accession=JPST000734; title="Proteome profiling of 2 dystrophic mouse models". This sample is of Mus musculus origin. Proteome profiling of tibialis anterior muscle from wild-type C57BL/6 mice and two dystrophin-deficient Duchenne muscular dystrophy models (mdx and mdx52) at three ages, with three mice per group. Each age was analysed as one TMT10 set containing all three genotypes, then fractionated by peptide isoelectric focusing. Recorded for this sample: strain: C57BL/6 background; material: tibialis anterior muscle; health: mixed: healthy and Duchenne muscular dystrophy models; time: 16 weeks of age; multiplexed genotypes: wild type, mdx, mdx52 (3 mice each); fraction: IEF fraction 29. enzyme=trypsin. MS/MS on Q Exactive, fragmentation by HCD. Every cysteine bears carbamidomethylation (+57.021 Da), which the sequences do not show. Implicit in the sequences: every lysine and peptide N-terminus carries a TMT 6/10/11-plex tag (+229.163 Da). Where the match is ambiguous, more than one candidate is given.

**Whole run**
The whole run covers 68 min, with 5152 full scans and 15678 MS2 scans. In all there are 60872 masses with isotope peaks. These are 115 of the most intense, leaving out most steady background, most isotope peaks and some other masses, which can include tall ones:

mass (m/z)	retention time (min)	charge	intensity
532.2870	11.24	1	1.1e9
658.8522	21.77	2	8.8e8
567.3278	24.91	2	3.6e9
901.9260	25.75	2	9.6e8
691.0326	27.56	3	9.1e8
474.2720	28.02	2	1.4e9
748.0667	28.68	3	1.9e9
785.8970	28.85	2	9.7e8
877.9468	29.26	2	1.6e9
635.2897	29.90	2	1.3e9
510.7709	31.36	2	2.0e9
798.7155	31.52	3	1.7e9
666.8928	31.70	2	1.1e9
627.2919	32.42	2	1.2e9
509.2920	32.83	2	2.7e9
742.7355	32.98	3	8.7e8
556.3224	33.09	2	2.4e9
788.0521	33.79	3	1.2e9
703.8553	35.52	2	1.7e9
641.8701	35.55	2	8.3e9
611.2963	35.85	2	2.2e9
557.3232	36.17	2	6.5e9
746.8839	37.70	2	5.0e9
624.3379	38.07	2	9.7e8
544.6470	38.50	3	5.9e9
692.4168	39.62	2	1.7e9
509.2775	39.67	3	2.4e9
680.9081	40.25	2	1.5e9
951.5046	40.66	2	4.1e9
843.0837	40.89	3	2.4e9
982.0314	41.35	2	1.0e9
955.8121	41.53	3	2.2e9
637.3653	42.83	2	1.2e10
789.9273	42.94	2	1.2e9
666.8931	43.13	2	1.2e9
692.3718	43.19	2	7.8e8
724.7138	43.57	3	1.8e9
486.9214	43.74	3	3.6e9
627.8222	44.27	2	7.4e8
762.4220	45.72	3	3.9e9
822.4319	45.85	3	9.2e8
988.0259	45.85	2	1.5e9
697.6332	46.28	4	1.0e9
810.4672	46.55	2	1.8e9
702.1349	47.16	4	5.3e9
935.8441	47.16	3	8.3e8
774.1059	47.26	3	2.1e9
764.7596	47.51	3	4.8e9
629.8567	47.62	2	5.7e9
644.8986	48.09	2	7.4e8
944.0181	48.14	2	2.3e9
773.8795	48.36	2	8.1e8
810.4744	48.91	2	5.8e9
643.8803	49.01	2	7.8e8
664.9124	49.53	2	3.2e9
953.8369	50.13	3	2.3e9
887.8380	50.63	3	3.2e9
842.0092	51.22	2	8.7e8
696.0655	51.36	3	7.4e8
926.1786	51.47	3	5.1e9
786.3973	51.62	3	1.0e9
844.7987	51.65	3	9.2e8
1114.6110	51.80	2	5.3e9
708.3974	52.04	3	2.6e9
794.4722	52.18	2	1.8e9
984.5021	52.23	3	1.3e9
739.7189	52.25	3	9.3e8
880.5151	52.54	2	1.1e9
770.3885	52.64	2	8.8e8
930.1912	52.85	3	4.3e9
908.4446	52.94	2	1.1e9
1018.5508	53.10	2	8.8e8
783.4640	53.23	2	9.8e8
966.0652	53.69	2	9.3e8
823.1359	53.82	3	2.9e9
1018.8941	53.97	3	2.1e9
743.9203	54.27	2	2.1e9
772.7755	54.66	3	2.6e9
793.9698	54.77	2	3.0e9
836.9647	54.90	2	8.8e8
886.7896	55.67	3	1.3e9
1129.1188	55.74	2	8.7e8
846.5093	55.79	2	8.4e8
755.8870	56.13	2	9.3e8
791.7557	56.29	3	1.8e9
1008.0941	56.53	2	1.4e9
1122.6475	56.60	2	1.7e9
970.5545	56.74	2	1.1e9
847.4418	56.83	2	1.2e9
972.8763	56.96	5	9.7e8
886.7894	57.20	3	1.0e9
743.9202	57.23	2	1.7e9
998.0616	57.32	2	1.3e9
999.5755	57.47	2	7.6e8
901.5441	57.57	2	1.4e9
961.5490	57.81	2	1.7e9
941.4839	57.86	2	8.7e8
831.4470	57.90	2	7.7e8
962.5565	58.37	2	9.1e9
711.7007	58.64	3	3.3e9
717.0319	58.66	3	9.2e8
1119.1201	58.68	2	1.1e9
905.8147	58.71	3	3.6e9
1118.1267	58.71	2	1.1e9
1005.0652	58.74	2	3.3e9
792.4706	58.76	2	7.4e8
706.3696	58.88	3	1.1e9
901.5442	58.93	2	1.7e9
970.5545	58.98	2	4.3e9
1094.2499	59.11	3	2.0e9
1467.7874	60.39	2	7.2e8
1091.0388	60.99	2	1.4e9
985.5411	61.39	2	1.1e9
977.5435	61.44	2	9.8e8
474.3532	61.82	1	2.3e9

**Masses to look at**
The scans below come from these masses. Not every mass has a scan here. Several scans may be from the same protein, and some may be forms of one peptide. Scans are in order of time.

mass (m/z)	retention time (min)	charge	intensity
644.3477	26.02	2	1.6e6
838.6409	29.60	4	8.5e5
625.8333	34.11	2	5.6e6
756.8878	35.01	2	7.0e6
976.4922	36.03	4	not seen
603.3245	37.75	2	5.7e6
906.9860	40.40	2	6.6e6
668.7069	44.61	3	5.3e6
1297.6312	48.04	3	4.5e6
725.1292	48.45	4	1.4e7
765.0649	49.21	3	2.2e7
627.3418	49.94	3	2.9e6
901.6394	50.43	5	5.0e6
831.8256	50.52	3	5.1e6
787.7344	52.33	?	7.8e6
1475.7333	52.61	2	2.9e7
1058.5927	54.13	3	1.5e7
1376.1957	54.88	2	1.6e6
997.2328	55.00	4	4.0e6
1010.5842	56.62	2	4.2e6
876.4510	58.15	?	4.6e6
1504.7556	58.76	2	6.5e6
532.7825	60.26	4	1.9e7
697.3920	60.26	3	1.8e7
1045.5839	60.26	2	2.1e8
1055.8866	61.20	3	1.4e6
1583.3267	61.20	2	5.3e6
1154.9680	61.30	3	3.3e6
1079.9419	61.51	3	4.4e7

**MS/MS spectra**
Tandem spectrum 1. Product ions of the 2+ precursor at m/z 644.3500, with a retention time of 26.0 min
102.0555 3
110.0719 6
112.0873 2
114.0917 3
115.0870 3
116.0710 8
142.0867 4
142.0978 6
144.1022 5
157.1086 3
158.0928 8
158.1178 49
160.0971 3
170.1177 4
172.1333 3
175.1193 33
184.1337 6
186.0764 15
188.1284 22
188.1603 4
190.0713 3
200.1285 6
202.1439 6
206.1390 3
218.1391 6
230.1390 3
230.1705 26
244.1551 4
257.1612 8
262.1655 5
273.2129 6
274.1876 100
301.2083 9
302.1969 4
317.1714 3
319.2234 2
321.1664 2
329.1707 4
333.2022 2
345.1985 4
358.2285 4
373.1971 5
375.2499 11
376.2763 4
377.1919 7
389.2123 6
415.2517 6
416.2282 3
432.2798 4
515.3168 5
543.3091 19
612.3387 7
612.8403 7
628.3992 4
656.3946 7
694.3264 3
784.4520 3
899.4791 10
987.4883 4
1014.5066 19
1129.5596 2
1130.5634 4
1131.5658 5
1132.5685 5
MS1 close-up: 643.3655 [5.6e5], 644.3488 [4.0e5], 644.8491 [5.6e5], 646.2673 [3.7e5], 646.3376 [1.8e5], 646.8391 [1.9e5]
Peptide matches:
* AGGQLQN[Deamidated]DVR (very high)
From: Nebulin-related-anchoring protein (Nrap, Q80XB4)
Annotation:
274.1876: y2+
175.1193: y1+
230.1705: intact tag
1014.5066: b8+
543.3091: b4+
899.4791: b7+
301.2083: b1+
158.0928: y1-NH3+
257.1612: y2-NH3+
656.3946: b5+
415.2517: b3+
389.2123: y3+
273.2129: a1+
373.1971: y6++
515.3168: a4+
358.2285: b2+
628.3992: a5+
987.4883: y9+
784.4520: b6+
157.1086: y1-H2O+
112.0873: immonium R-NH3

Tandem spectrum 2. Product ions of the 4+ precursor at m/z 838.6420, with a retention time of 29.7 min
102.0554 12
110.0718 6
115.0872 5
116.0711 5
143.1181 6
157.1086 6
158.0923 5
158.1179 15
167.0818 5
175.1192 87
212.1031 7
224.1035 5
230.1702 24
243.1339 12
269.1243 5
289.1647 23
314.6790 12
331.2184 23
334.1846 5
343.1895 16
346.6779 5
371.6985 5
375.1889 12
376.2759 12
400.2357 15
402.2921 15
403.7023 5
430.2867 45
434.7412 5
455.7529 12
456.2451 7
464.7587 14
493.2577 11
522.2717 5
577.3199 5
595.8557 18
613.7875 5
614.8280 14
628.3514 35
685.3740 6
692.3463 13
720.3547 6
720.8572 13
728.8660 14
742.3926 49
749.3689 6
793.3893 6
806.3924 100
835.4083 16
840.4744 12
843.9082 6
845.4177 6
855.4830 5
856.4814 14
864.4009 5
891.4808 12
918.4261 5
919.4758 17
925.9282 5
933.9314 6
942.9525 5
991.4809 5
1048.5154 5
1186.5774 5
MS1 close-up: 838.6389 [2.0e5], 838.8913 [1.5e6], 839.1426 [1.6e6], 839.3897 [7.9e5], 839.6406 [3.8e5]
Peptide matches:
* TVM[Oxidation]DGGLESDGPNM[Oxidation]TENGLEDESRPQRR (very high)
From: FMR1 autosomal homolog 2 (Fxr2, A0A991EKZ2)
Annotation:
806.3924: b6+
175.1192: y1+
742.3926: b6-CH4SO+
430.2867: b2+
628.3514: b4-CH4SO+
230.1702: intact tag
331.2184: b1+
919.4758: b7+
402.2921: a2+
400.2357: y6++
728.8660: y12++
464.7587: y7++
692.3463: b4+
102.0554: immonium E
891.4808: a7+
243.1339: LE internal
455.7529: y7-H2O++
212.1031: PN internal
456.2451: y7-NH3++
720.3547: y12-NH3++
749.3689: b5+
685.3740: b5-CH4SO+
157.1086: y1-H2O+
793.3893: y13++
843.9082: y14++
269.1243: GPN internal
522.2717: y8++
577.3199: b3+
855.4830: b7-CH4SO+
158.0923: y1-NH3+
1048.5154: b8+
1186.5774: b10-CH4SO+

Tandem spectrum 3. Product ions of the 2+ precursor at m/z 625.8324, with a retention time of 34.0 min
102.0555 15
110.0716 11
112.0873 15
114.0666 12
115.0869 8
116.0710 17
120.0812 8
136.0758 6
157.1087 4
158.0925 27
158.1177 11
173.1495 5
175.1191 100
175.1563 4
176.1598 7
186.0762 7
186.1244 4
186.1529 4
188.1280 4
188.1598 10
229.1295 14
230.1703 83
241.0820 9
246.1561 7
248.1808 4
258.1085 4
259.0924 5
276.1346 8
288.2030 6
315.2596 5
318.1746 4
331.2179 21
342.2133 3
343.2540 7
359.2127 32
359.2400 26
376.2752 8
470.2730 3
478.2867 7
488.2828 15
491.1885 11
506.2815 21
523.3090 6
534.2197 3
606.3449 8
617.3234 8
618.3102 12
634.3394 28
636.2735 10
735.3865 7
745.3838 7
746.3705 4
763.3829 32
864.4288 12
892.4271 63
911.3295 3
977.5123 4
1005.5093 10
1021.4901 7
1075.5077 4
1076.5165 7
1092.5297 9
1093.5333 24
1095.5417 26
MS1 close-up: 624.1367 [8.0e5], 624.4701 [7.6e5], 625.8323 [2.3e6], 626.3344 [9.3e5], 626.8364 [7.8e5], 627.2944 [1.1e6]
Peptide matches:
* EFQEEIAR (very high)
From: Kinesin-like protein KIF3B (Kif3b, Q61771) (or a close relative)
Annotation:
175.1191: y1+
230.1703: intact tag
892.4271: b5+
359.2127: b1+
763.3829: b4+
634.3394: b3+
158.0925: y1-NH3+
359.2400: y3+
331.2179: a1+
506.2815: b2+
488.2828: y4+
102.0555: immonium E
112.0873: immonium R-NH3
229.1295: y2-NH3+
864.4288: a5+
1005.5093: b6+
241.0820: EE-H2O internal
276.1346: FQ internal
617.3234: y5+
606.3449: a3+
120.0812: immonium F
246.1561: y2+
735.3865: a4+
478.2867: a2+
745.3838: y6+
259.0924: EE internal
157.1087: y1-H2O+
977.5123: a6+
258.1085: QE internal
534.2197: FQEE internal
470.2730: y4-H2O+
342.2133: y3-NH3+

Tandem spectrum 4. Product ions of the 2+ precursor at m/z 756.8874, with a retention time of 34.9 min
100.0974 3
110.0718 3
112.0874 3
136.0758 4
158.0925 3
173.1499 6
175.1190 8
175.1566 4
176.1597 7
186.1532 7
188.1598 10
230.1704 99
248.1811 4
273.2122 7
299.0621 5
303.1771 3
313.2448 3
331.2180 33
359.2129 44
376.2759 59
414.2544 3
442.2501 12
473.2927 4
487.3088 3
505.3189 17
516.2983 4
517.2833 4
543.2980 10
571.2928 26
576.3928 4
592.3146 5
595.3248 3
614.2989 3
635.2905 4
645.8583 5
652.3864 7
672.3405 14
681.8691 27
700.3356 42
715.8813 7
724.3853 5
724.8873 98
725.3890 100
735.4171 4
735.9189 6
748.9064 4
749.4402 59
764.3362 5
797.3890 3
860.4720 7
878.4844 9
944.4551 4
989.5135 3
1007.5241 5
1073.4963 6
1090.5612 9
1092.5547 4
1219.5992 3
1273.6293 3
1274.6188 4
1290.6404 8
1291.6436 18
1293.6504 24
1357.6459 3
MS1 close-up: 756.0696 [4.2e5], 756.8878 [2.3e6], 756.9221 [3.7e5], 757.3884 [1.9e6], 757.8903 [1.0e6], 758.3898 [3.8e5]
Peptide matches:
* EM[Oxidation]EEPFEK (very high)
From: Adenylosuccinate lyase (Adsl, P54822)
Annotation:
725.3890: p-CH4SO++ iso1
230.1704: intact tag
724.8873: p-CH4SO++
749.4402: y4+
376.2759: y1+
359.2129: b1+
700.3356: b4-CH4SO+
331.2180: a1+
571.2928: b3-CH4SO+
505.3189: y2+
442.2501: b2-CH4SO+
878.4844: y5+
1090.5612: y7-CH4SO+
860.4720: y5-H2O+
652.3864: y3+
1073.4963: b7-CH4SO+
764.3362: b4+
1007.5241: y6+
944.4551: b6-CH4SO+
635.2905: b3+
487.3088: y2-H2O+
797.3890: b5-CH4SO+
989.5135: y6-H2O+

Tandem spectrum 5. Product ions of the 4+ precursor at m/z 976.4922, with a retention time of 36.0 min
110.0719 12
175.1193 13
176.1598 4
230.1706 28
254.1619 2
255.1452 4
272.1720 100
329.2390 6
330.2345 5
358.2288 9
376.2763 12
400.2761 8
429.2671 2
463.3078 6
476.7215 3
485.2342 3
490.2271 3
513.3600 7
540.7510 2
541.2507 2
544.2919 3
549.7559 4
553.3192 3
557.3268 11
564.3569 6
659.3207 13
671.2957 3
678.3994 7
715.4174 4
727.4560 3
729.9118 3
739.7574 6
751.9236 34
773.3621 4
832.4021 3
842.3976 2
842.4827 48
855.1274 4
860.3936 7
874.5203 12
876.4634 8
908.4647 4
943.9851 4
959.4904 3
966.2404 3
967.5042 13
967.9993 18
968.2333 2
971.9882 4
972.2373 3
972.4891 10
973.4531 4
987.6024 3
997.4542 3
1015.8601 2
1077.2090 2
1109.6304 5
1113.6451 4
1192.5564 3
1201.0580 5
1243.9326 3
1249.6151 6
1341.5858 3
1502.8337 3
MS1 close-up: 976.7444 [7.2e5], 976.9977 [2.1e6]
Peptide matches:
* QGEDNSHTQDTEDLEKDTREELPVNTSK (very high)
From: Protein LYRIC (Mtdh, Q80WJ7)
Annotation:
751.9236: y11++
230.1706: intact tag
659.3207: b4+
874.5203: y6+
110.0719: immonium H
376.2763: y1+
972.4891: p-NH3++++ iso1
358.2288: b1+
860.3936: b6+
678.3994: y4+
463.3078: y2+
564.3569: y3+
739.7574: y15+++
1201.0580: b17++
330.2345: a1+
773.3621: b5+
549.7559: b8++
971.9882: p-H2O++++
715.4174: DLEK internal
987.6024: y7+
1341.5858: b10+
972.2373: p-NH3++++
997.4542: b7+
1192.5564: b17-NH3++
832.4021: a6+
671.2957: b10++
490.2271: b7-H2O++
544.2919: b3+
1502.8337: y11+
541.2507: b8-H2O++ iso1
540.7510: b8-H2O++

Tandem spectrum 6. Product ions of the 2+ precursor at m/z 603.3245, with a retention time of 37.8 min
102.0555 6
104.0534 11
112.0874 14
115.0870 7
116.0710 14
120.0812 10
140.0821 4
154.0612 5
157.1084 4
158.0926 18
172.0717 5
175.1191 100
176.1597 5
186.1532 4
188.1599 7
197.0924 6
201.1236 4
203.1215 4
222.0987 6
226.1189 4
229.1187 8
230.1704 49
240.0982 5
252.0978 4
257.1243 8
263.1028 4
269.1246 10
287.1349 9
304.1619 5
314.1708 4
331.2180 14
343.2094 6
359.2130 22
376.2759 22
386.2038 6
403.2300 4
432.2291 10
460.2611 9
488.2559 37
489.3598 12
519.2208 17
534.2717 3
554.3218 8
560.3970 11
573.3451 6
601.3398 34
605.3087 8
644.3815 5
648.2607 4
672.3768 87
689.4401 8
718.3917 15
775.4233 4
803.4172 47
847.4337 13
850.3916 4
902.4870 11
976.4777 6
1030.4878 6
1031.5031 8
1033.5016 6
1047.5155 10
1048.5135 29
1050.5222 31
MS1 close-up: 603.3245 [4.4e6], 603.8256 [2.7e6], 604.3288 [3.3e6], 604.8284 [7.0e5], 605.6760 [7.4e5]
Peptide matches:
* EQ[Deamidated]LAMVER (very high)
From: Myosin-4 (Myh4, Q5SX39) (or a close relative)
Annotation:
175.1191: y1+
672.3768: b4+
230.1704: intact tag
803.4172: b5+
488.2559: b2+
601.3398: b3+
359.2130: b1+
158.0926: y1-NH3+
718.3917: y6+
331.2180: a1+
112.0874: immonium R-NH3
847.4337: y7+
104.0534: immonium M
902.4870: b6+
460.2611: a2+
287.1349: y2-NH3+
229.1187: VE internal
605.3087: y5+
573.3451: a3+
102.0555: immonium E
386.2038: y3-NH3+
644.3815: a4+
304.1619: y2+
157.1084: y1-H2O+
314.1708: Q[Deamidated]LA internal
775.4233: a5+
201.1236: VE-CO internal
403.2300: y3+
534.2717: y4+

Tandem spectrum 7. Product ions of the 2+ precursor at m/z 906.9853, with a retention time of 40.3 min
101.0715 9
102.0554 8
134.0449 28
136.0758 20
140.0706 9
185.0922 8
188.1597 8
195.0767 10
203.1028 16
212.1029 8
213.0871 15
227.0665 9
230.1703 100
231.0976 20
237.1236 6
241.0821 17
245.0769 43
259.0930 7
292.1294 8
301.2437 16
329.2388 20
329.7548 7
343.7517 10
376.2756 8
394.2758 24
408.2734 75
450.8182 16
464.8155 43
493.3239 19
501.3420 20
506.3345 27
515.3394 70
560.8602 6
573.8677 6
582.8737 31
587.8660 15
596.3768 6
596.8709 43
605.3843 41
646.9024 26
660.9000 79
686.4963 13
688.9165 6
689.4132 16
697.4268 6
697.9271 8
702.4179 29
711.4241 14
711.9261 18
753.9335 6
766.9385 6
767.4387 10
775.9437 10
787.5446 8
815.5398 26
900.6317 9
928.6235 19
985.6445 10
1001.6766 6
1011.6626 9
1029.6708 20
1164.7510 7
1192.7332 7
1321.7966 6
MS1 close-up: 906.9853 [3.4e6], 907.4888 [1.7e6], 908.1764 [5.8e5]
Peptide matches:
* VKELTYQTEED (very high)
From: Myosin-4 (Myh4, Q5SX39) (or a close relative)
Annotation:
230.1703: intact tag
660.9000: b7++
515.3394: b5++
245.0769: y2-H2O+
596.8709: b6++
702.4179: b8-H2O++
134.0449: y1+
506.3345: b5-H2O++
815.5398: b3+
231.0976: TE internal
136.0758: immonium Y
329.2388: b1+
1029.6708: b5+
928.6235: b4+
711.9261: b8++ iso1
241.0821: EE-H2O internal
203.1028: TE-CO internal
301.2437: a1+
213.0871: TE-H2O internal
587.8660: b6-H2O++
711.4241: b8++
686.4963: b2+
775.9437: b9++
767.4387: b9-NH3++
1011.6626: b5-H2O+
101.0715: immonium Q
900.6317: a4+
102.0554: immonium E
292.1294: YQ internal
787.5446: a3+
259.0930: EE internal
1192.7332: b6+
766.9385: b9-H2O++
1001.6766: a5+

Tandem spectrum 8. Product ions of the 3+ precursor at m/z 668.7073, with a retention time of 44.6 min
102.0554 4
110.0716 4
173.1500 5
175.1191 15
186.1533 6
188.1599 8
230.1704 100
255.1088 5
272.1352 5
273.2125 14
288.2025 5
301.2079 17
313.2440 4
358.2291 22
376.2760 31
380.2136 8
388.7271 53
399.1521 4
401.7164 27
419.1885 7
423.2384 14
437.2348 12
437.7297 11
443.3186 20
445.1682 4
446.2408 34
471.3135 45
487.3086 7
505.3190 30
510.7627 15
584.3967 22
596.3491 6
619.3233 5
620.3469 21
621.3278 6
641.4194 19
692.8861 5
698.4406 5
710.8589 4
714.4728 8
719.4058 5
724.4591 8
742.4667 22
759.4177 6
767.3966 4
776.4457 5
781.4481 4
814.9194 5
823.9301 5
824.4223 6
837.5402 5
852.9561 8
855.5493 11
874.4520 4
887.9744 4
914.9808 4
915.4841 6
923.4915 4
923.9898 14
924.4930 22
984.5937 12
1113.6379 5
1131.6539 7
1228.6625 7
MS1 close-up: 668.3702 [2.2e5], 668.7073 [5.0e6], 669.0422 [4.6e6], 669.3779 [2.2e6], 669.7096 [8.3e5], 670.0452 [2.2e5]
Peptide matches:
* D[Dehydrated]NVKSEDRDEK (low)
* DNVKSED[Dehydrated]RDEK (very low)
* DNVKS[Dehydrated]EDRDEK (very low)
The doubt is over which residue is modified.
From: Cell division cycle and apoptosis regulator protein 1 (Ccar1, Q8CH18)
Annotation (top candidate):
230.1704: intact tag
388.7271: y4++
446.2408: y5++
376.2760: y1+
505.3190: y2+
620.3469: y3+
510.7627: y6++
984.5937: b5+
437.2348: y5-H2O++
437.7297: y5-NH3++
380.2136: y4-NH3++
487.3086: y2-H2O+
1228.6625: b7+
759.4177: y4-NH3+
776.4457: y4+
1113.6379: b6+
692.8861: b8++
814.9194: b10++
102.0554: immonium E
874.4520: y5-NH3+

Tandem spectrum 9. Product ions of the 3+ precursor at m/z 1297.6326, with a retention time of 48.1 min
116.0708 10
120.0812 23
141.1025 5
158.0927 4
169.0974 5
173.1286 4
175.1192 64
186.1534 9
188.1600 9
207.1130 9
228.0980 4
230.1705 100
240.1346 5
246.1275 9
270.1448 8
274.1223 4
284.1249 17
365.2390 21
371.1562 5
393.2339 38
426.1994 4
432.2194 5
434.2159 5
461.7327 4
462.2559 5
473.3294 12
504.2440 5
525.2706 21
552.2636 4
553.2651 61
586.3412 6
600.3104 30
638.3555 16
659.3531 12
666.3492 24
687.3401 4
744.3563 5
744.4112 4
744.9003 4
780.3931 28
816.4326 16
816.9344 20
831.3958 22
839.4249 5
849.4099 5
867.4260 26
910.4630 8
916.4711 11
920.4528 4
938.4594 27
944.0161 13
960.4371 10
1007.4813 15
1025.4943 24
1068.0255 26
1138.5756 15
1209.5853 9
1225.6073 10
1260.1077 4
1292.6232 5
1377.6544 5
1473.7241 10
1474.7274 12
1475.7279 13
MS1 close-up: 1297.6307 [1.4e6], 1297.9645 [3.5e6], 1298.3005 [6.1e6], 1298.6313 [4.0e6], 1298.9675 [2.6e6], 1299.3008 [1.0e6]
Peptide matches:
* YCINSASLSFTPADSSEAEGSGIKESGSPAAADR (very high)
From: Methionine-R-sulfoxide reductase B3, mitochondrial (Msrb3, Q8BU85)
Annotation:
230.1705: intact tag
175.1192: y1+
553.2651: b2+
393.2339: b1+
600.3104: y6+
780.3931: b4+
938.4594: b6+
1068.0255: y20++
867.4260: b5+
666.3492: b3+
1025.4943: b7+
120.0812: immonium F
831.3958: y9+
525.2706: a2+
365.2390: a1+
816.9344: y15++ iso1
284.1249: PAD internal
816.4326: y15++
638.3555: a3+
1007.4813: b7-H2O+
1138.5756: b8+
1475.7279: b11+ iso2
659.3531: y11++
1474.7274: b11+ iso1
916.4711: y17++
960.4371: y10+
1225.6073: b9+
1473.7241: b11+
246.1275: CI-CO internal
1209.5853: y23++
270.1448: TPA internal
910.4630: a6+
839.4249: a5+
849.4099: b5-H2O+
169.0974: PA internal
141.1025: PA-CO internal
432.2194: y4+
371.1562: PADS internal
240.1346: PAA internal
1260.1077: y24++
426.1994: PAAAD internal
687.3401: y7+
920.4528: b6-H2O+
158.0927: y1-NH3+
274.1223: CI internal
744.4112: y13++

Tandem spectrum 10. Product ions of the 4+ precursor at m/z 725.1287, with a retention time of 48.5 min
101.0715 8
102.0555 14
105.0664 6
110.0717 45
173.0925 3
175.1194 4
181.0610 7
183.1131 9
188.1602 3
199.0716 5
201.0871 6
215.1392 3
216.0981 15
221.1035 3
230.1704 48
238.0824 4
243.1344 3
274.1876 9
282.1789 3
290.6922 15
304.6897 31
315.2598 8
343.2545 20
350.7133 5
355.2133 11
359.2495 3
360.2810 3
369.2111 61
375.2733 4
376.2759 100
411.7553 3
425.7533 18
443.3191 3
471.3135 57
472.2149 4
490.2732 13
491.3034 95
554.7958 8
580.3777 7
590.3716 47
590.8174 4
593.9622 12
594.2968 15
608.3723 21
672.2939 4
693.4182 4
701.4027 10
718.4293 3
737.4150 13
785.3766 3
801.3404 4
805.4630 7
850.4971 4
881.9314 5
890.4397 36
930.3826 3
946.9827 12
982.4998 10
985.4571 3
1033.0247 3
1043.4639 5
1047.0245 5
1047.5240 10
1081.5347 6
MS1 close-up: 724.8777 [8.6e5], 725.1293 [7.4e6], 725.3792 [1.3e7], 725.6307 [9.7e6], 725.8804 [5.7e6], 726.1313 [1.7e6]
Peptide matches:
* IQHELEEAEERADIAESQVN[Deamidated]K (low)
* LQHELEEAEERADIAESQVN[Deamidated]K (low)
The I/L forms fit the peaks equally well.
From: Myosin-4 (Myh4, Q5SX39) (or a close relative)
Annotation (top candidate):
376.2759: y1+
491.3034: y2+
369.2111: b4++
471.3135: b2+
230.1704: intact tag
590.3716: y3+
110.0717: immonium H
890.4397: b13++
304.6897: b3++
608.3723: b3+
343.2545: b1+
425.7533: b5++
216.0981: SQ internal
594.2968: b13+++ iso1
102.0555: immonium E
490.2732: b6++
737.4150: b4+
593.9622: b13+++
946.9827: b14++
982.4998: b15++
1047.5240: b16++ iso1
701.4027: y4-NH3+
315.2598: a1+
101.0715: immonium Q
554.7958: b7++
580.3777: a3+
805.4630: y5+
1081.5347: b17-H2O++
201.0871: EA internal
881.9314: b13-NH3++
1047.0245: b16++
472.2149: ERAD internal
850.4971: b5+
718.4293: y4+
215.1392: EL-CO internal
243.1344: EL internal
443.3191: a2+
173.0925: EA-CO internal
359.2495: y1-NH3+

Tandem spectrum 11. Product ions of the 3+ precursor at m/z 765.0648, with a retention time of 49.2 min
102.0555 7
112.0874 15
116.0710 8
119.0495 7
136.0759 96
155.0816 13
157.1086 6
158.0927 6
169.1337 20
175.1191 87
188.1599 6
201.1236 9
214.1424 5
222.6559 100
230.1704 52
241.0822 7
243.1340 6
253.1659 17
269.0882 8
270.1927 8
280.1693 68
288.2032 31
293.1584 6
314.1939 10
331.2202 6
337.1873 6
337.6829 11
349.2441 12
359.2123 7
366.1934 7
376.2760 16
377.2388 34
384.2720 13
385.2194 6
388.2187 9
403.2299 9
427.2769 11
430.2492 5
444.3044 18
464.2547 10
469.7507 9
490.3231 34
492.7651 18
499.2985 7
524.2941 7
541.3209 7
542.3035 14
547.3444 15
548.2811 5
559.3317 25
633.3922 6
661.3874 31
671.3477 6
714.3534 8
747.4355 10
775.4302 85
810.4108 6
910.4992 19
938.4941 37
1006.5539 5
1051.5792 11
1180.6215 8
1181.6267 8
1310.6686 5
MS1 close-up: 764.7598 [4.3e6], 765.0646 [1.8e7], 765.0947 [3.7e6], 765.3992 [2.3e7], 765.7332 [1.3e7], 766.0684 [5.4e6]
Peptide matches:
* FLGNNYLEEGPVGN[Deamidated]DIRR (very high)
From: AMP deaminase 1 (Ampd1, Q3V1D3)
Annotation:
222.6559: y3++
136.0759: immonium Y
175.1191: y1+
775.4302: b5+
280.1693: y4++
230.1704: intact tag
938.4941: b6+
377.2388: b1+
490.3231: b2+
661.3874: b4+
559.3317: y4+
910.4992: a6+
444.3044: y3+
492.7651: y9++
547.3444: b3+
112.0874: immonium R-NH3
542.3035: y4-NH3+
155.0816: GP internal
349.2441: a1+
337.6829: y5++
427.2769: y3-NH3+
1051.5792: b7+
314.1939: y2-NH3+
464.2547: y8++
747.4355: a5+
270.1927: IR internal
1181.6267: b8+ iso1
714.3534: y6-NH3+
1180.6215: b8+
541.3209: y4-H2O+
102.0555: immonium E
366.1934: y6++
385.2194: DIR internal
158.0927: y1-NH3+
157.1086: y1-H2O+
243.1340: LE internal
331.2202: y2+
633.3922: a4+
548.2811: y10-H2O++
214.1424: y3-NH3++

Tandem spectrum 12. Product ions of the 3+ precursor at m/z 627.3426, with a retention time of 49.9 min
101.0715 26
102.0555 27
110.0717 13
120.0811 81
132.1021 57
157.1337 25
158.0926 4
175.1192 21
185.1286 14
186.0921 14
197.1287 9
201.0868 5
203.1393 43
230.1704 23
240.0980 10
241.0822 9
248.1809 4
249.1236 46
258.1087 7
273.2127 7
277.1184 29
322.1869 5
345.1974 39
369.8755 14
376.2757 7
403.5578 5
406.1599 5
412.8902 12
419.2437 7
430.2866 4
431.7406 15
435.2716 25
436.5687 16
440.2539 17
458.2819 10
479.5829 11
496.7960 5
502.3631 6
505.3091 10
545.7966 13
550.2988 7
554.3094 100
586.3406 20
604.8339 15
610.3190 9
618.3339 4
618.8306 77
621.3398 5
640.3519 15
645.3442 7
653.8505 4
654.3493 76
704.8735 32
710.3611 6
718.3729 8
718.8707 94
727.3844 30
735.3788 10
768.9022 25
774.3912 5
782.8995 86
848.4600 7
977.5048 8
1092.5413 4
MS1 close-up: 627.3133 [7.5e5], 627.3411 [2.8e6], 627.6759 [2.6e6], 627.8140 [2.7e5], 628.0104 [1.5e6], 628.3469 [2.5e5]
Peptide matches:
* DLQHRLDEAEQLAL (low)
* DLQHRLDEAEQIAL (low)
The I/L forms fit the peaks equally well.
From: Myosin-4 (Myh4, Q5SX39) (or a close relative)
Annotation (top candidate):
554.3094: b7++
718.8707: b10++
782.8995: b11++
618.8306: b8++
654.3493: b9++
132.1021: y1+
203.1393: y2+
345.1974: b1+
102.0555: immonium E
101.0715: immonium Q
230.1704: intact tag
586.3406: b3+
440.2539: b5++
431.7406: b5-NH3++
185.1286: y2-H2O+
545.7966: b7-NH3++
110.0717: immonium H
458.2819: b2+
240.0980: EQ-H2O internal
610.3190: b8-NH3++
645.3442: b9-H2O++
258.1087: EQ internal
710.3611: b10-NH3++
774.3912: b11-NH3++
496.7960: b6++
621.3398: p-H2O+++
201.0868: EA internal
430.2866: a2+

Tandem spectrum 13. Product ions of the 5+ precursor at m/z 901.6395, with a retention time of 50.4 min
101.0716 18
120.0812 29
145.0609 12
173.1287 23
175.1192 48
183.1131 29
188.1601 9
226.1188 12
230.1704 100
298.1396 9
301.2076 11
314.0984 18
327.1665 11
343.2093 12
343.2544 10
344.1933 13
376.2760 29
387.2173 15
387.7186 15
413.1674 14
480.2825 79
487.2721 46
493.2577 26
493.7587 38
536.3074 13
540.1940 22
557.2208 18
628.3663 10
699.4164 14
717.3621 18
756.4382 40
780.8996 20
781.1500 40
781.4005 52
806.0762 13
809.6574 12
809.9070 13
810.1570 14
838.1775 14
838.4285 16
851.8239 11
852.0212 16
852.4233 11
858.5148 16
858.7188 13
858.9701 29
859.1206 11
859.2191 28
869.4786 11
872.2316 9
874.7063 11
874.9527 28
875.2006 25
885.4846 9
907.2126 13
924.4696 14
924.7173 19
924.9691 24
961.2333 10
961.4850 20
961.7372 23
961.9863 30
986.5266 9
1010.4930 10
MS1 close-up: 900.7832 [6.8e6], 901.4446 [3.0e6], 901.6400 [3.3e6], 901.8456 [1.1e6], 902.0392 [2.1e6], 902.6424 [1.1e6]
Peptide matches:
* TVMDDFAQ[Deamidated]FLDTCCKAADKDTCFSTEGPNLVTR at M+2 (low)
* TVMDDFAQFLDTCCKAADKDTCFSTEGPNLVTR at M+3 (very low)
A deamidated peptide is hard to tell from a heavier isotope of the unmodified one.
From: Albumin (Alb, P07724), if the peptide is right
Annotation (top candidate):
230.1704: intact tag
175.1192: y1+
756.4382: y7+
120.0812: immonium F
699.4164: y6+
885.4846: y8+
986.5266: y9+

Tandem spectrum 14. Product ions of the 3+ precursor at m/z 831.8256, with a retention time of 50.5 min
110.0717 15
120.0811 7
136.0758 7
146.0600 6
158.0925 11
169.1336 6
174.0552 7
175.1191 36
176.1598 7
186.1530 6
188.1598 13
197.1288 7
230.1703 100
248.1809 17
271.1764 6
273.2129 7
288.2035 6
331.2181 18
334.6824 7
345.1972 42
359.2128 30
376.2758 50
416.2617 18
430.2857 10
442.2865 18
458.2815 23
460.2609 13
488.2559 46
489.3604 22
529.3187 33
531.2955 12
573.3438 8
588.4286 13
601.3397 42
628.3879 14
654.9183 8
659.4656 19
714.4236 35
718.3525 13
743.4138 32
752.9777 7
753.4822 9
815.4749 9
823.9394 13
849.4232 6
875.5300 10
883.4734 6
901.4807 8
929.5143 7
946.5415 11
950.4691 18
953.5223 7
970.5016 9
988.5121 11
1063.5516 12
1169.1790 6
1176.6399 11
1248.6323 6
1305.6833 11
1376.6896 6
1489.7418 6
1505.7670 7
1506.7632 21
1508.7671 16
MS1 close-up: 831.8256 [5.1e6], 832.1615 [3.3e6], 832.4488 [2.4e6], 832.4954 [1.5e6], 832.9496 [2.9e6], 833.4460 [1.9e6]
Peptide matches: none found

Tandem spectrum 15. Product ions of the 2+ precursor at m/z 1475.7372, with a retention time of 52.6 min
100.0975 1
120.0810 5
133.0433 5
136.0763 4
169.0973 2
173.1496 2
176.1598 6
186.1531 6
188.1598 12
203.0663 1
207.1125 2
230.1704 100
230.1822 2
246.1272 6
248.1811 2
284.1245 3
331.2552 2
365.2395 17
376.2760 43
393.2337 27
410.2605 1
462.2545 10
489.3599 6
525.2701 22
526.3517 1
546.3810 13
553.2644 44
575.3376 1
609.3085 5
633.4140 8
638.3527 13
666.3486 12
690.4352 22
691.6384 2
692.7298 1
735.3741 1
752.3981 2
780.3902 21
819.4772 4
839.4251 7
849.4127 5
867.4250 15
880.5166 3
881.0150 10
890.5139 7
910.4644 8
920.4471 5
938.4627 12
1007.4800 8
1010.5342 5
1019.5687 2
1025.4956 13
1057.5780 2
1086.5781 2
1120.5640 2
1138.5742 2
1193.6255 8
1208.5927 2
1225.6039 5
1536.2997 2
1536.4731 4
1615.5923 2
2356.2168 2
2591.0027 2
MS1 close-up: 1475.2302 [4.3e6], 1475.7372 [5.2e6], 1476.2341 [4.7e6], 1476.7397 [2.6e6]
Peptide matches:
* YCINSASLSFTPADSSEAEGSGIK at M+1 (very high)
From: Methionine-R-sulfoxide reductase B3, mitochondrial (Msrb3, Q8BU85)
Annotation:
230.1704: intact tag
553.2644: b2+
376.2760: y1+
393.2337: b1+
525.2701: a2+
690.4352: y5+
780.3902: b4+
365.2395: a1+
867.4250: b5+
546.3810: y3+
1025.4956: b7+
638.3527: a3+
666.3486: b3+
938.4627: b6+
633.4140: y4+
1193.6255: y10+
910.4644: a6+
1007.4800: b7-H2O+
839.4251: a5+
890.5139: y7+
489.3599: y2+
849.4127: b5-H2O+
120.0810: immonium F
133.0433: immonium C(cam)
920.4471: b6-H2O+
1225.6039: b9+
819.4772: y6+
136.0763: immonium Y
284.1245: PAD internal
169.0973: PA internal
1138.5742: b8+
1208.5927: b9-NH3+
752.3981: a4+
1120.5640: b8-H2O+
203.0663: DS internal

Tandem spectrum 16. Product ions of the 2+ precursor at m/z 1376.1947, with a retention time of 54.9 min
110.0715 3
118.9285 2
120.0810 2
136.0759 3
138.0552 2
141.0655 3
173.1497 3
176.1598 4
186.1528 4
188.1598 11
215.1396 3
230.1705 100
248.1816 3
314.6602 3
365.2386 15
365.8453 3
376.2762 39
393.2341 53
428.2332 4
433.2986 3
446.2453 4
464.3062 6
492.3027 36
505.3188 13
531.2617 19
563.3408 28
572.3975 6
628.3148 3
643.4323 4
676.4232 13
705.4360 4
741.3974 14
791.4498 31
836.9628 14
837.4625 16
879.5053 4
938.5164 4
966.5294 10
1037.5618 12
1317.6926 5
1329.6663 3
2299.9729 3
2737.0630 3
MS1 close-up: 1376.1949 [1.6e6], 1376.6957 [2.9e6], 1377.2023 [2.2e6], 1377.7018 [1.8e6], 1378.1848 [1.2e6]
Peptide matches:
* YVALDFEQEM[Oxidation]ATAASSSSLEK (very high)
From: Actin, cytoplasmic 2 (Actg1, P63260) (or a close relative)
Annotation:
230.1705: intact tag
393.2341: b1+
376.2762: y1+
492.3027: b2+
791.4498: b5+
563.3408: b3+
365.2386: a1+
505.3188: y2+
676.4232: b4+
1037.5618: y8+
966.5294: y7+
464.3062: a2+
879.5053: y6+
938.5164: b6+
705.4360: y4+
136.0759: immonium Y
120.0810: immonium F

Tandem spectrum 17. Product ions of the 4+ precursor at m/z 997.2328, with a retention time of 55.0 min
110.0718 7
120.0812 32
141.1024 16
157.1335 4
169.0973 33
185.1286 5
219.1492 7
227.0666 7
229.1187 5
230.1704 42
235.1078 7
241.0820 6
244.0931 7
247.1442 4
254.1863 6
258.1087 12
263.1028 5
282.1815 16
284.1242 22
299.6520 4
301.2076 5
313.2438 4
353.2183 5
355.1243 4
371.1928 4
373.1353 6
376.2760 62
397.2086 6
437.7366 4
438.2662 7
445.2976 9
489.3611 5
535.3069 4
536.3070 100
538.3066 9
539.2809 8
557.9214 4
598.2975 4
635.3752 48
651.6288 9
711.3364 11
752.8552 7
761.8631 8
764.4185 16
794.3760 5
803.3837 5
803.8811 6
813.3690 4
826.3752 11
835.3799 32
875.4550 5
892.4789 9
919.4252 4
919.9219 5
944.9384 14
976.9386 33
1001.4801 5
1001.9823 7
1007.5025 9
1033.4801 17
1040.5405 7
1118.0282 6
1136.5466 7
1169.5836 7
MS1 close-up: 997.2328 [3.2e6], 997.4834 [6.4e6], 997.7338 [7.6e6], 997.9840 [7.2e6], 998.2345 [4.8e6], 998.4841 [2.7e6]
Peptide matches:
* AHCLSE[Methyl]VEHDTM[Oxidation]PADLPAIAADFVEDQEVCK (moderate)
From: Albumin (Alb, P07724), if the peptide is right
Annotation:
536.3070: y2+
376.2760: y1+
635.3752: y3+
230.1704: intact tag
976.9386: b15++
169.0973: PA internal
835.3799: b12++
120.0812: immonium F
284.1242: PAD internal
1033.4801: b16++
141.1024: PA-CO internal
764.4185: y4+
282.1815: LPA internal
258.1087: QE internal
826.3752: b12-H2O++
711.3364: b10++
651.6288: b15+++
1007.5025: y6+
892.4789: y5+
539.2809: PAIAAD internal
761.8631: b11++
235.1078: DF-CO internal
110.0718: immonium H
244.0931: DQ internal
1136.5466: y7+
219.1492: FV-CO internal
438.2662: b2+
1169.5836: b8+
1040.5405: b7+
752.8552: b11-H2O++
397.2086: PADL internal
373.1353: EDQ internal
263.1028: DF internal
185.1286: AI internal
353.2183: PAIA internal
919.9219: b14++ iso1
301.2076: b1+
229.1187: VE internal
875.4550: y5-NH3+
355.1243: EDQ-H2O internal
371.1928: IAAD internal
247.1442: FV internal
437.7366: y5-H2O++
157.1335: AI-CO internal
919.4252: b14++
598.2975: b3+
299.6520: b3++

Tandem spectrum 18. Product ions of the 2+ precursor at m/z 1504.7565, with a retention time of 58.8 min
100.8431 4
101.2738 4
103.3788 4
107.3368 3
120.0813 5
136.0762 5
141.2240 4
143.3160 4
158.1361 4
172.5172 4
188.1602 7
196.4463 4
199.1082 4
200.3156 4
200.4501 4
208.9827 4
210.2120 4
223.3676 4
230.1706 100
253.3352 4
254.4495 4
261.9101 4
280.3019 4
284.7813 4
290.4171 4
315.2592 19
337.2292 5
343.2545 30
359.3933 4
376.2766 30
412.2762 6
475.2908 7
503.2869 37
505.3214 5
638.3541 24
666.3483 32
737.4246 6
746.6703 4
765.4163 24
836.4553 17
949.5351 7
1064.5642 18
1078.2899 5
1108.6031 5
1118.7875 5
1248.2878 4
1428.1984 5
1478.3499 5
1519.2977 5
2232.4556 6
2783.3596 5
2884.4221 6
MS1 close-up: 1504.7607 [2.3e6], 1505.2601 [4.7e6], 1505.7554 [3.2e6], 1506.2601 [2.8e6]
Peptide matches:
* LCYVALDFEQEMATAASSSSLEK (high)
From: Actin, cytoplasmic 2 (Actg1, P63260) (or a close relative)
Annotation:
230.1706: intact tag
503.2869: b2+
666.3483: b3+
343.2545: b1+
376.2766: y1+
765.4163: b4+
638.3541: a3+
315.2592: a1+
1064.5642: b7+
836.4553: b5+
949.5351: b6+
475.2908: a2+
737.4246: a4+
1108.6031: y9+
120.0813: immonium F
136.0762: immonium Y
505.3214: y2+

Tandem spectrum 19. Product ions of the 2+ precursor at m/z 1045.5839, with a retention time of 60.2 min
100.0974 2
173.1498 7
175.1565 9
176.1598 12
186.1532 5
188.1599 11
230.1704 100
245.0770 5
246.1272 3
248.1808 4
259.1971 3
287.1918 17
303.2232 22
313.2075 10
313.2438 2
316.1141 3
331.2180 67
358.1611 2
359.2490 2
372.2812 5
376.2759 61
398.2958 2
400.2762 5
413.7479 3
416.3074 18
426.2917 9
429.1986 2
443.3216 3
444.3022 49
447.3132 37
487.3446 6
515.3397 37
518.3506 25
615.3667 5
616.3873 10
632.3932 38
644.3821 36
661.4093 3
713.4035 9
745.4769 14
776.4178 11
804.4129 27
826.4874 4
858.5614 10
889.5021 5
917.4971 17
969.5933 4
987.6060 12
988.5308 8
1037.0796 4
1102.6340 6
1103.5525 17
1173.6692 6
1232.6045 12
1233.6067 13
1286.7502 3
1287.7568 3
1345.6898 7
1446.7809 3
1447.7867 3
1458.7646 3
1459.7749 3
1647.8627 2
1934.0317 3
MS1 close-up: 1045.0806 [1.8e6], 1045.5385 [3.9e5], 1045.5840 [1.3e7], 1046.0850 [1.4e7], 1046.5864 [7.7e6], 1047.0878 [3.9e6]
Peptide matches:
* TIAECLADELINAAK (very high)
From: Small ribosomal subunit protein uS7 (Rps5, P97461)
Annotation:
230.1704: intact tag
331.2180: b1+
376.2759: y1+
444.3022: b2+
632.3932: y4+
447.3132: y2+
515.3397: b3+
644.3821: b4+
804.4129: b5+
518.3506: y3+
303.2232: a1+
416.3074: a2+
917.4971: b6+
1103.5525: b8+
745.4769: y5+
1233.6067: b9+ iso1
1232.6045: b9+
987.6060: y7+
776.4178: a5+
858.5614: y6+
616.3873: a4+
426.2917: b2-H2O+
988.5308: b7+
1345.6898: b10+
1173.6692: y9+
487.3446: a3+
1102.6340: y8+
889.5021: a6+
615.3667: y4-NH3+
245.0770: DE internal
969.5933: y7-H2O+
1447.7867: y11+ iso1
1459.7749: b11+ iso1
316.1141: ADE internal
1458.7646: b11+
1287.7568: y10+ iso1
1286.7502: y10+
1446.7809: y11+
429.1986: LADE internal
358.1611: DEL internal
359.2490: y1-NH3+

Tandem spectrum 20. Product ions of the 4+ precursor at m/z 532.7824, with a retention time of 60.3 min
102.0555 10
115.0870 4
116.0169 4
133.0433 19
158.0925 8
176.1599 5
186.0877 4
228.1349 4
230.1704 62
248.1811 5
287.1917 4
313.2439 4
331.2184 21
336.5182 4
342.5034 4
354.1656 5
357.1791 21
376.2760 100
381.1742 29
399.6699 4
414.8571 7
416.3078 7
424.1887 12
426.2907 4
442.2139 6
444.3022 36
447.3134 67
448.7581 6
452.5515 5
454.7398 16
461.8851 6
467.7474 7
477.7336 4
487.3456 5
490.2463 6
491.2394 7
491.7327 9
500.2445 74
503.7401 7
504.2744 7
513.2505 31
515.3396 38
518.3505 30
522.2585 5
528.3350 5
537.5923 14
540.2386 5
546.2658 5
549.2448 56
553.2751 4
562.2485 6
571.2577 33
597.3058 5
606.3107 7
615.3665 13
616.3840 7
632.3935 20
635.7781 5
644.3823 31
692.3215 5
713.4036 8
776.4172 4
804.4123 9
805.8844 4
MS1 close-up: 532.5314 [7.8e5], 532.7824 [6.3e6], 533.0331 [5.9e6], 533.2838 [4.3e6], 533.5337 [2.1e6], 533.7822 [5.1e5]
Relative to scan 19, the neutral mass is about 37.95 Da heavier. Recurring here: scan 19's b2+, b3+, b4+, b5+, y1+, y2+, y3+ and y4+.
Peptide matches:
* TIAECLADELINAAK plus a calcium ion in place of two protons (+37.947 Da), site not determined (high)
From: Small ribosomal subunit protein uS7 (Rps5, P97461)
Annotation:
376.2760: y1+
447.3134: y2+
230.1704: intact tag
515.3396: b3+
444.3022: b2+
644.3823: b4+
518.3505: y3+
331.2184: b1+
632.3935: y4+
133.0433: immonium C(cam)
615.3665: y4-NH3+
102.0555: immonium E
804.4123: b5+
158.0925: NA-CO internal
616.3840: a4+
606.3107: y9++
416.3078: a2+
597.3058: y9-H2O++
487.3456: a3+
776.4172: a5+
186.0877: NA internal
228.1349: IN internal
426.2907: b2-H2O+

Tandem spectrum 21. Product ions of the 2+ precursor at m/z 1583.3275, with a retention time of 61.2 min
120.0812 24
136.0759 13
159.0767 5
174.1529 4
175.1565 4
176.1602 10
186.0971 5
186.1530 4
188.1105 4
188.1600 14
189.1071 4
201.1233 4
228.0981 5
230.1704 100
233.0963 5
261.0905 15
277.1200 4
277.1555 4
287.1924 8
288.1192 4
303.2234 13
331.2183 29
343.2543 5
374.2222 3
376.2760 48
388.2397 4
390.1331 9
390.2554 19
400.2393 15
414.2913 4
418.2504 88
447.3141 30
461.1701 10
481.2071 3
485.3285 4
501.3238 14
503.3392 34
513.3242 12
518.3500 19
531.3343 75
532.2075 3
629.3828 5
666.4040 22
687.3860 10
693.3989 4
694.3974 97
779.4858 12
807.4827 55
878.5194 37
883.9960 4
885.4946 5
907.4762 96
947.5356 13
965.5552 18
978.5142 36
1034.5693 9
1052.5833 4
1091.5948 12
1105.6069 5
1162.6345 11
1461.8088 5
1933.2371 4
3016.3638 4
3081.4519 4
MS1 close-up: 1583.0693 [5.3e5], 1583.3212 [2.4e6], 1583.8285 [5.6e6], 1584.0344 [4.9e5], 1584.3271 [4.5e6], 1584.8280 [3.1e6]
Peptide matches:
* TSLYLASSASAEFFADIALAPM[Dioxidation]EAAK (high)
From: Solute carrier family 25 member 3 (Slc25a3, Q8VEM8)
Annotation:
230.1704: intact tag
694.3974: b4+
907.4762: y6+
418.2504: b2+
531.3343: b3+
807.4827: b5+
376.2760: y1+
878.5194: b6+
978.5142: y7+
503.3392: a3+
447.3141: y2+
331.2183: b1+
120.0812: immonium F
666.4040: a4+
390.2554: a2+
518.3500: y3+
965.5552: b7+
261.0905: PM[Dioxidation] internal
400.2393: b2-H2O+
501.3238: y3-NH3+
136.0759: immonium Y
303.2234: a1+
947.5356: b7-H2O+
1091.5948: y8+
513.3242: b3-H2O+
779.4858: a5+
1162.6345: y9+
461.1701: APM[Dioxidation]E internal
1034.5693: b8-H2O+
390.1331: PM[Dioxidation]E internal
629.3828: y4-H2O+
159.0767: AS internal
233.0963: PM[Dioxidation]-CO internal
1105.6069: b9-H2O+
288.1192: SAE internal
201.1233: SL internal
1052.5833: b8+
277.1200: EF internal
277.1555: LY internal
481.2071: FFAD internal
532.2075: PM[Dioxidation]EAA internal

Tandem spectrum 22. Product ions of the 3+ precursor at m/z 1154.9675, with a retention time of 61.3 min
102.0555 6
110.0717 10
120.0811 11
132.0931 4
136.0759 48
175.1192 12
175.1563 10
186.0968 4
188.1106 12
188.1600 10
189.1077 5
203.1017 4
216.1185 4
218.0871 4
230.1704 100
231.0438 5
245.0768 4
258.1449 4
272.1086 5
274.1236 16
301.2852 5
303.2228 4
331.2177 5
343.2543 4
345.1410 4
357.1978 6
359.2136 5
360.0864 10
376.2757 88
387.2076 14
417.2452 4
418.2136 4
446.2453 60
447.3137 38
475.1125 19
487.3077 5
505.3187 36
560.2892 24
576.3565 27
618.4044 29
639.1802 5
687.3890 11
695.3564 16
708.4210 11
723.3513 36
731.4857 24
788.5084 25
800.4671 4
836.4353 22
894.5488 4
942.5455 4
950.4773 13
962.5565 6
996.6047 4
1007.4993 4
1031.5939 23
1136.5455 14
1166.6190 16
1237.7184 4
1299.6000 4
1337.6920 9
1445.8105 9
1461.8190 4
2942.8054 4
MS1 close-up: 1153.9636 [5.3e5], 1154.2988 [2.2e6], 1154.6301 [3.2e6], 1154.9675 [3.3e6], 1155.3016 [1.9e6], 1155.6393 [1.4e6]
Peptide matches:
* TDNYINGEYFATIIKEVGADLVEAK at M+2 (very high)
From: AMP deaminase 1 (Ampd1, Q3V1D3)
Annotation:
230.1704: intact tag
376.2757: y1+
446.2453: b2+
136.0759: immonium Y
447.3137: y2+
723.3513: b4+
576.3565: y3+
788.5084: y5+
560.2892: b3+
1031.5939: y8+
836.4353: b5+
695.3564: a4+
1136.5455: b8+
950.4773: b6+
120.0811: immonium F
102.0555: immonium E
487.3077: KE internal
331.2177: b1+
1007.4993: b7+
303.2228: a1+
800.4671: y11-NH3++
1299.6000: b9+

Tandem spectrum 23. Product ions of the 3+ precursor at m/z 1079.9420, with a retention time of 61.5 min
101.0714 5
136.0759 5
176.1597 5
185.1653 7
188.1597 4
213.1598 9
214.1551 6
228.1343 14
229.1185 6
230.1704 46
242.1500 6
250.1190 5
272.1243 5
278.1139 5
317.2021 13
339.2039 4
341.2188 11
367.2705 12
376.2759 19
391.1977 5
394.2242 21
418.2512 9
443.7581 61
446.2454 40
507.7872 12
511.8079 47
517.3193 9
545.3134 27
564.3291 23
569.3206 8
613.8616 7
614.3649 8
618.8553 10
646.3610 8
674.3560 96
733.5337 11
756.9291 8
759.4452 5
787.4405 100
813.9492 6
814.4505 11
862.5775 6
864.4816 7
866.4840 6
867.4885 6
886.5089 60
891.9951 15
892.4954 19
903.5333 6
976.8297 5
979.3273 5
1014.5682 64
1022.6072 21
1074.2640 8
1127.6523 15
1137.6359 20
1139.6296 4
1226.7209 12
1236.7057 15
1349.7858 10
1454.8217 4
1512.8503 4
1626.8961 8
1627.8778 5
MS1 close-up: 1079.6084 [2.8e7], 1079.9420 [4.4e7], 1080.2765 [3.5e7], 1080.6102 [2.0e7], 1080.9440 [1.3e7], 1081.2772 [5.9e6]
Peptide matches:
* SEVELVQIVIDGVNYLVDCEKK at M+1 (high)
From: Creatine kinase S-type, mitochondrial (Ckmt2, Q6P8J7)
Annotation:
787.4405: b5+
674.3560: b4+
1014.5682: b7+
886.5089: b6+
511.8079: y4++
230.1704: intact tag
446.2454: b2+
545.3134: b3+
1022.6072: y4+
1137.6359: y5+
892.4954: y11++ iso1
376.2759: y1+
1236.7057: y6+
891.9951: y11++
1127.6523: b8+
228.1343: VQ internal
317.2021: b1+
1226.7209: b9+
367.2705: y2++
341.2188: LVQ internal
733.5337: y2+
814.4505: y9++ iso1
618.8553: y6++
1349.7858: y7+
213.1598: LV internal
418.2512: a2+
517.3193: a3+
756.9291: y8++
1626.8961: y9+
646.3610: a4+
569.3206: y5++
185.1653: LV-CO internal
242.1500: QI internal
214.1551: QI-CO internal
813.9492: y9++
862.5775: y3+
229.1185: EV internal
759.4452: a5+
391.1977: NYL internal
136.0759: immonium Y
278.1139: NY internal
101.0714: immonium Q
250.1190: NY-CO internal
272.1243: DGV internal
1512.8503: y8+
1454.8217: b11+

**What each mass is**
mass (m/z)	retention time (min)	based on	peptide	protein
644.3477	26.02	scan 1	AGGQLQN[Deamidated]DVR	Nrap
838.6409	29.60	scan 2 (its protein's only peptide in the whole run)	TVM[Oxidation]DGGLESDGPNM[Oxidation]TENGLEDESRPQRR	Fxr2 (rests on one peptide)
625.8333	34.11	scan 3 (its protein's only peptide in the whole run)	EFQEEIAR	Kif3b (or a close relative) (rests on one peptide)
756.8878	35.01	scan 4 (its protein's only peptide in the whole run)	EM[Oxidation]EEPFEK	Adsl (rests on one peptide)
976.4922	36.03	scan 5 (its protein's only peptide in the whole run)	QGEDNSHTQDTEDLEKDTREELPVNTSK	Mtdh (rests on one peptide)
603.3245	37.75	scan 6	EQ[Deamidated]LAMVER	Myh4 (or a close relative)
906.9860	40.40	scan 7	VKELTYQTEED	Myh4 (or a close relative)
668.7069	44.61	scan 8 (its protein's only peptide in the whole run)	D[Dehydrated]NVKSEDRDEK (site uncertain)	Ccar1 (rests on one peptide)
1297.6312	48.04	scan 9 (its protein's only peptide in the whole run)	YCINSASLSFTPADSSEAEGSGIKESGSPAAADR	Msrb3 (rests on one peptide)
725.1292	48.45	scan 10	IQHELEEAEERADIAESQVN[Deamidated]K (I or L uncertain)	Myh4 (or a close relative)
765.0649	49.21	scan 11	FLGNNYLEEGPVGN[Deamidated]DIRR	Ampd1
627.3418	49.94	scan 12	DLQHRLDEAEQLAL (I or L uncertain)	Myh4 (or a close relative)
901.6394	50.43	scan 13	TVMDDFAQ[Deamidated]FLDTCCKAADKDTCFSTEGPNLVTR at M+2 (only a guess)	Alb, if the peptide is right
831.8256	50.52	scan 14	no label	-
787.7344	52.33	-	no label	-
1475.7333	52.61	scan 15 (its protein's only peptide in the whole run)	YCINSASLSFTPADSSEAEGSGIK at M+1	Msrb3 (rests on one peptide)
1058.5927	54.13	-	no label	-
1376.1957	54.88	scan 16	YVALDFEQEM[Oxidation]ATAASSSSLEK	Actg1 (or a close relative)
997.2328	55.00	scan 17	AHCLSE[Methyl]VEHDTM[Oxidation]PADLPAIAADFVEDQEVCK (uncertain)	Alb, if the peptide is right
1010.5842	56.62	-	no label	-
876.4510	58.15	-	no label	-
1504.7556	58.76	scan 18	LCYVALDFEQEMATAASSSSLEK	Actg1 (or a close relative)
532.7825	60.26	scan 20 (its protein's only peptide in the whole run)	TIAECLADELINAAK plus a calcium ion in place of two protons (+37.947 Da), site not determined	Rps5 (rests on one peptide)
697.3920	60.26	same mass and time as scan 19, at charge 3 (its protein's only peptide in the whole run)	TIAECLADELINAAK	Rps5 (rests on one peptide)
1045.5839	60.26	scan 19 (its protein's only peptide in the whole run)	TIAECLADELINAAK	Rps5 (rests on one peptide)
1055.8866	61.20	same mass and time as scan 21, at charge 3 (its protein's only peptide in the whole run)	TSLYLASSASAEFFADIALAPM[Dioxidation]EAAK	Slc25a3 (rests on one peptide)
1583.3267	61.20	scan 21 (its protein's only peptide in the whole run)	TSLYLASSASAEFFADIALAPM[Dioxidation]EAAK	Slc25a3 (rests on one peptide)
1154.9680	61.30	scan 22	TDNYINGEYFATIIKEVGADLVEAK at M+2	Ampd1
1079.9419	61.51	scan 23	SEVELVQIVIDGVNYLVDCEKK at M+1	Ckmt2

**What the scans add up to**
- Scans 6, 7, 10 and 12: 4 peptides of Myosin-4 (Myh4, Q5SX39). These scans cover residues 1673-1680, 1796-1809, 1851-1861 and 1903-1923 of its 1939 residues. Each could also come from a close relative.
- Scans 9 and 15: 2 peptides of Methionine-R-sulfoxide reductase B3, mitochondrial (Msrb3, Q8BU85). These scans cover residues 217-250 of its 253 residues.
- Scans 11 and 22: 2 peptides of AMP deaminase 1 (Ampd1, Q3V1D3). These scans cover residues 392-416 and 698-715 of its 745 residues.
- Scans 16 and 18: 2 peptides of Actin, cytoplasmic 2 (Actg1, P63260). These scans cover residues 216-238 of its 375 residues. Each could also come from a close relative.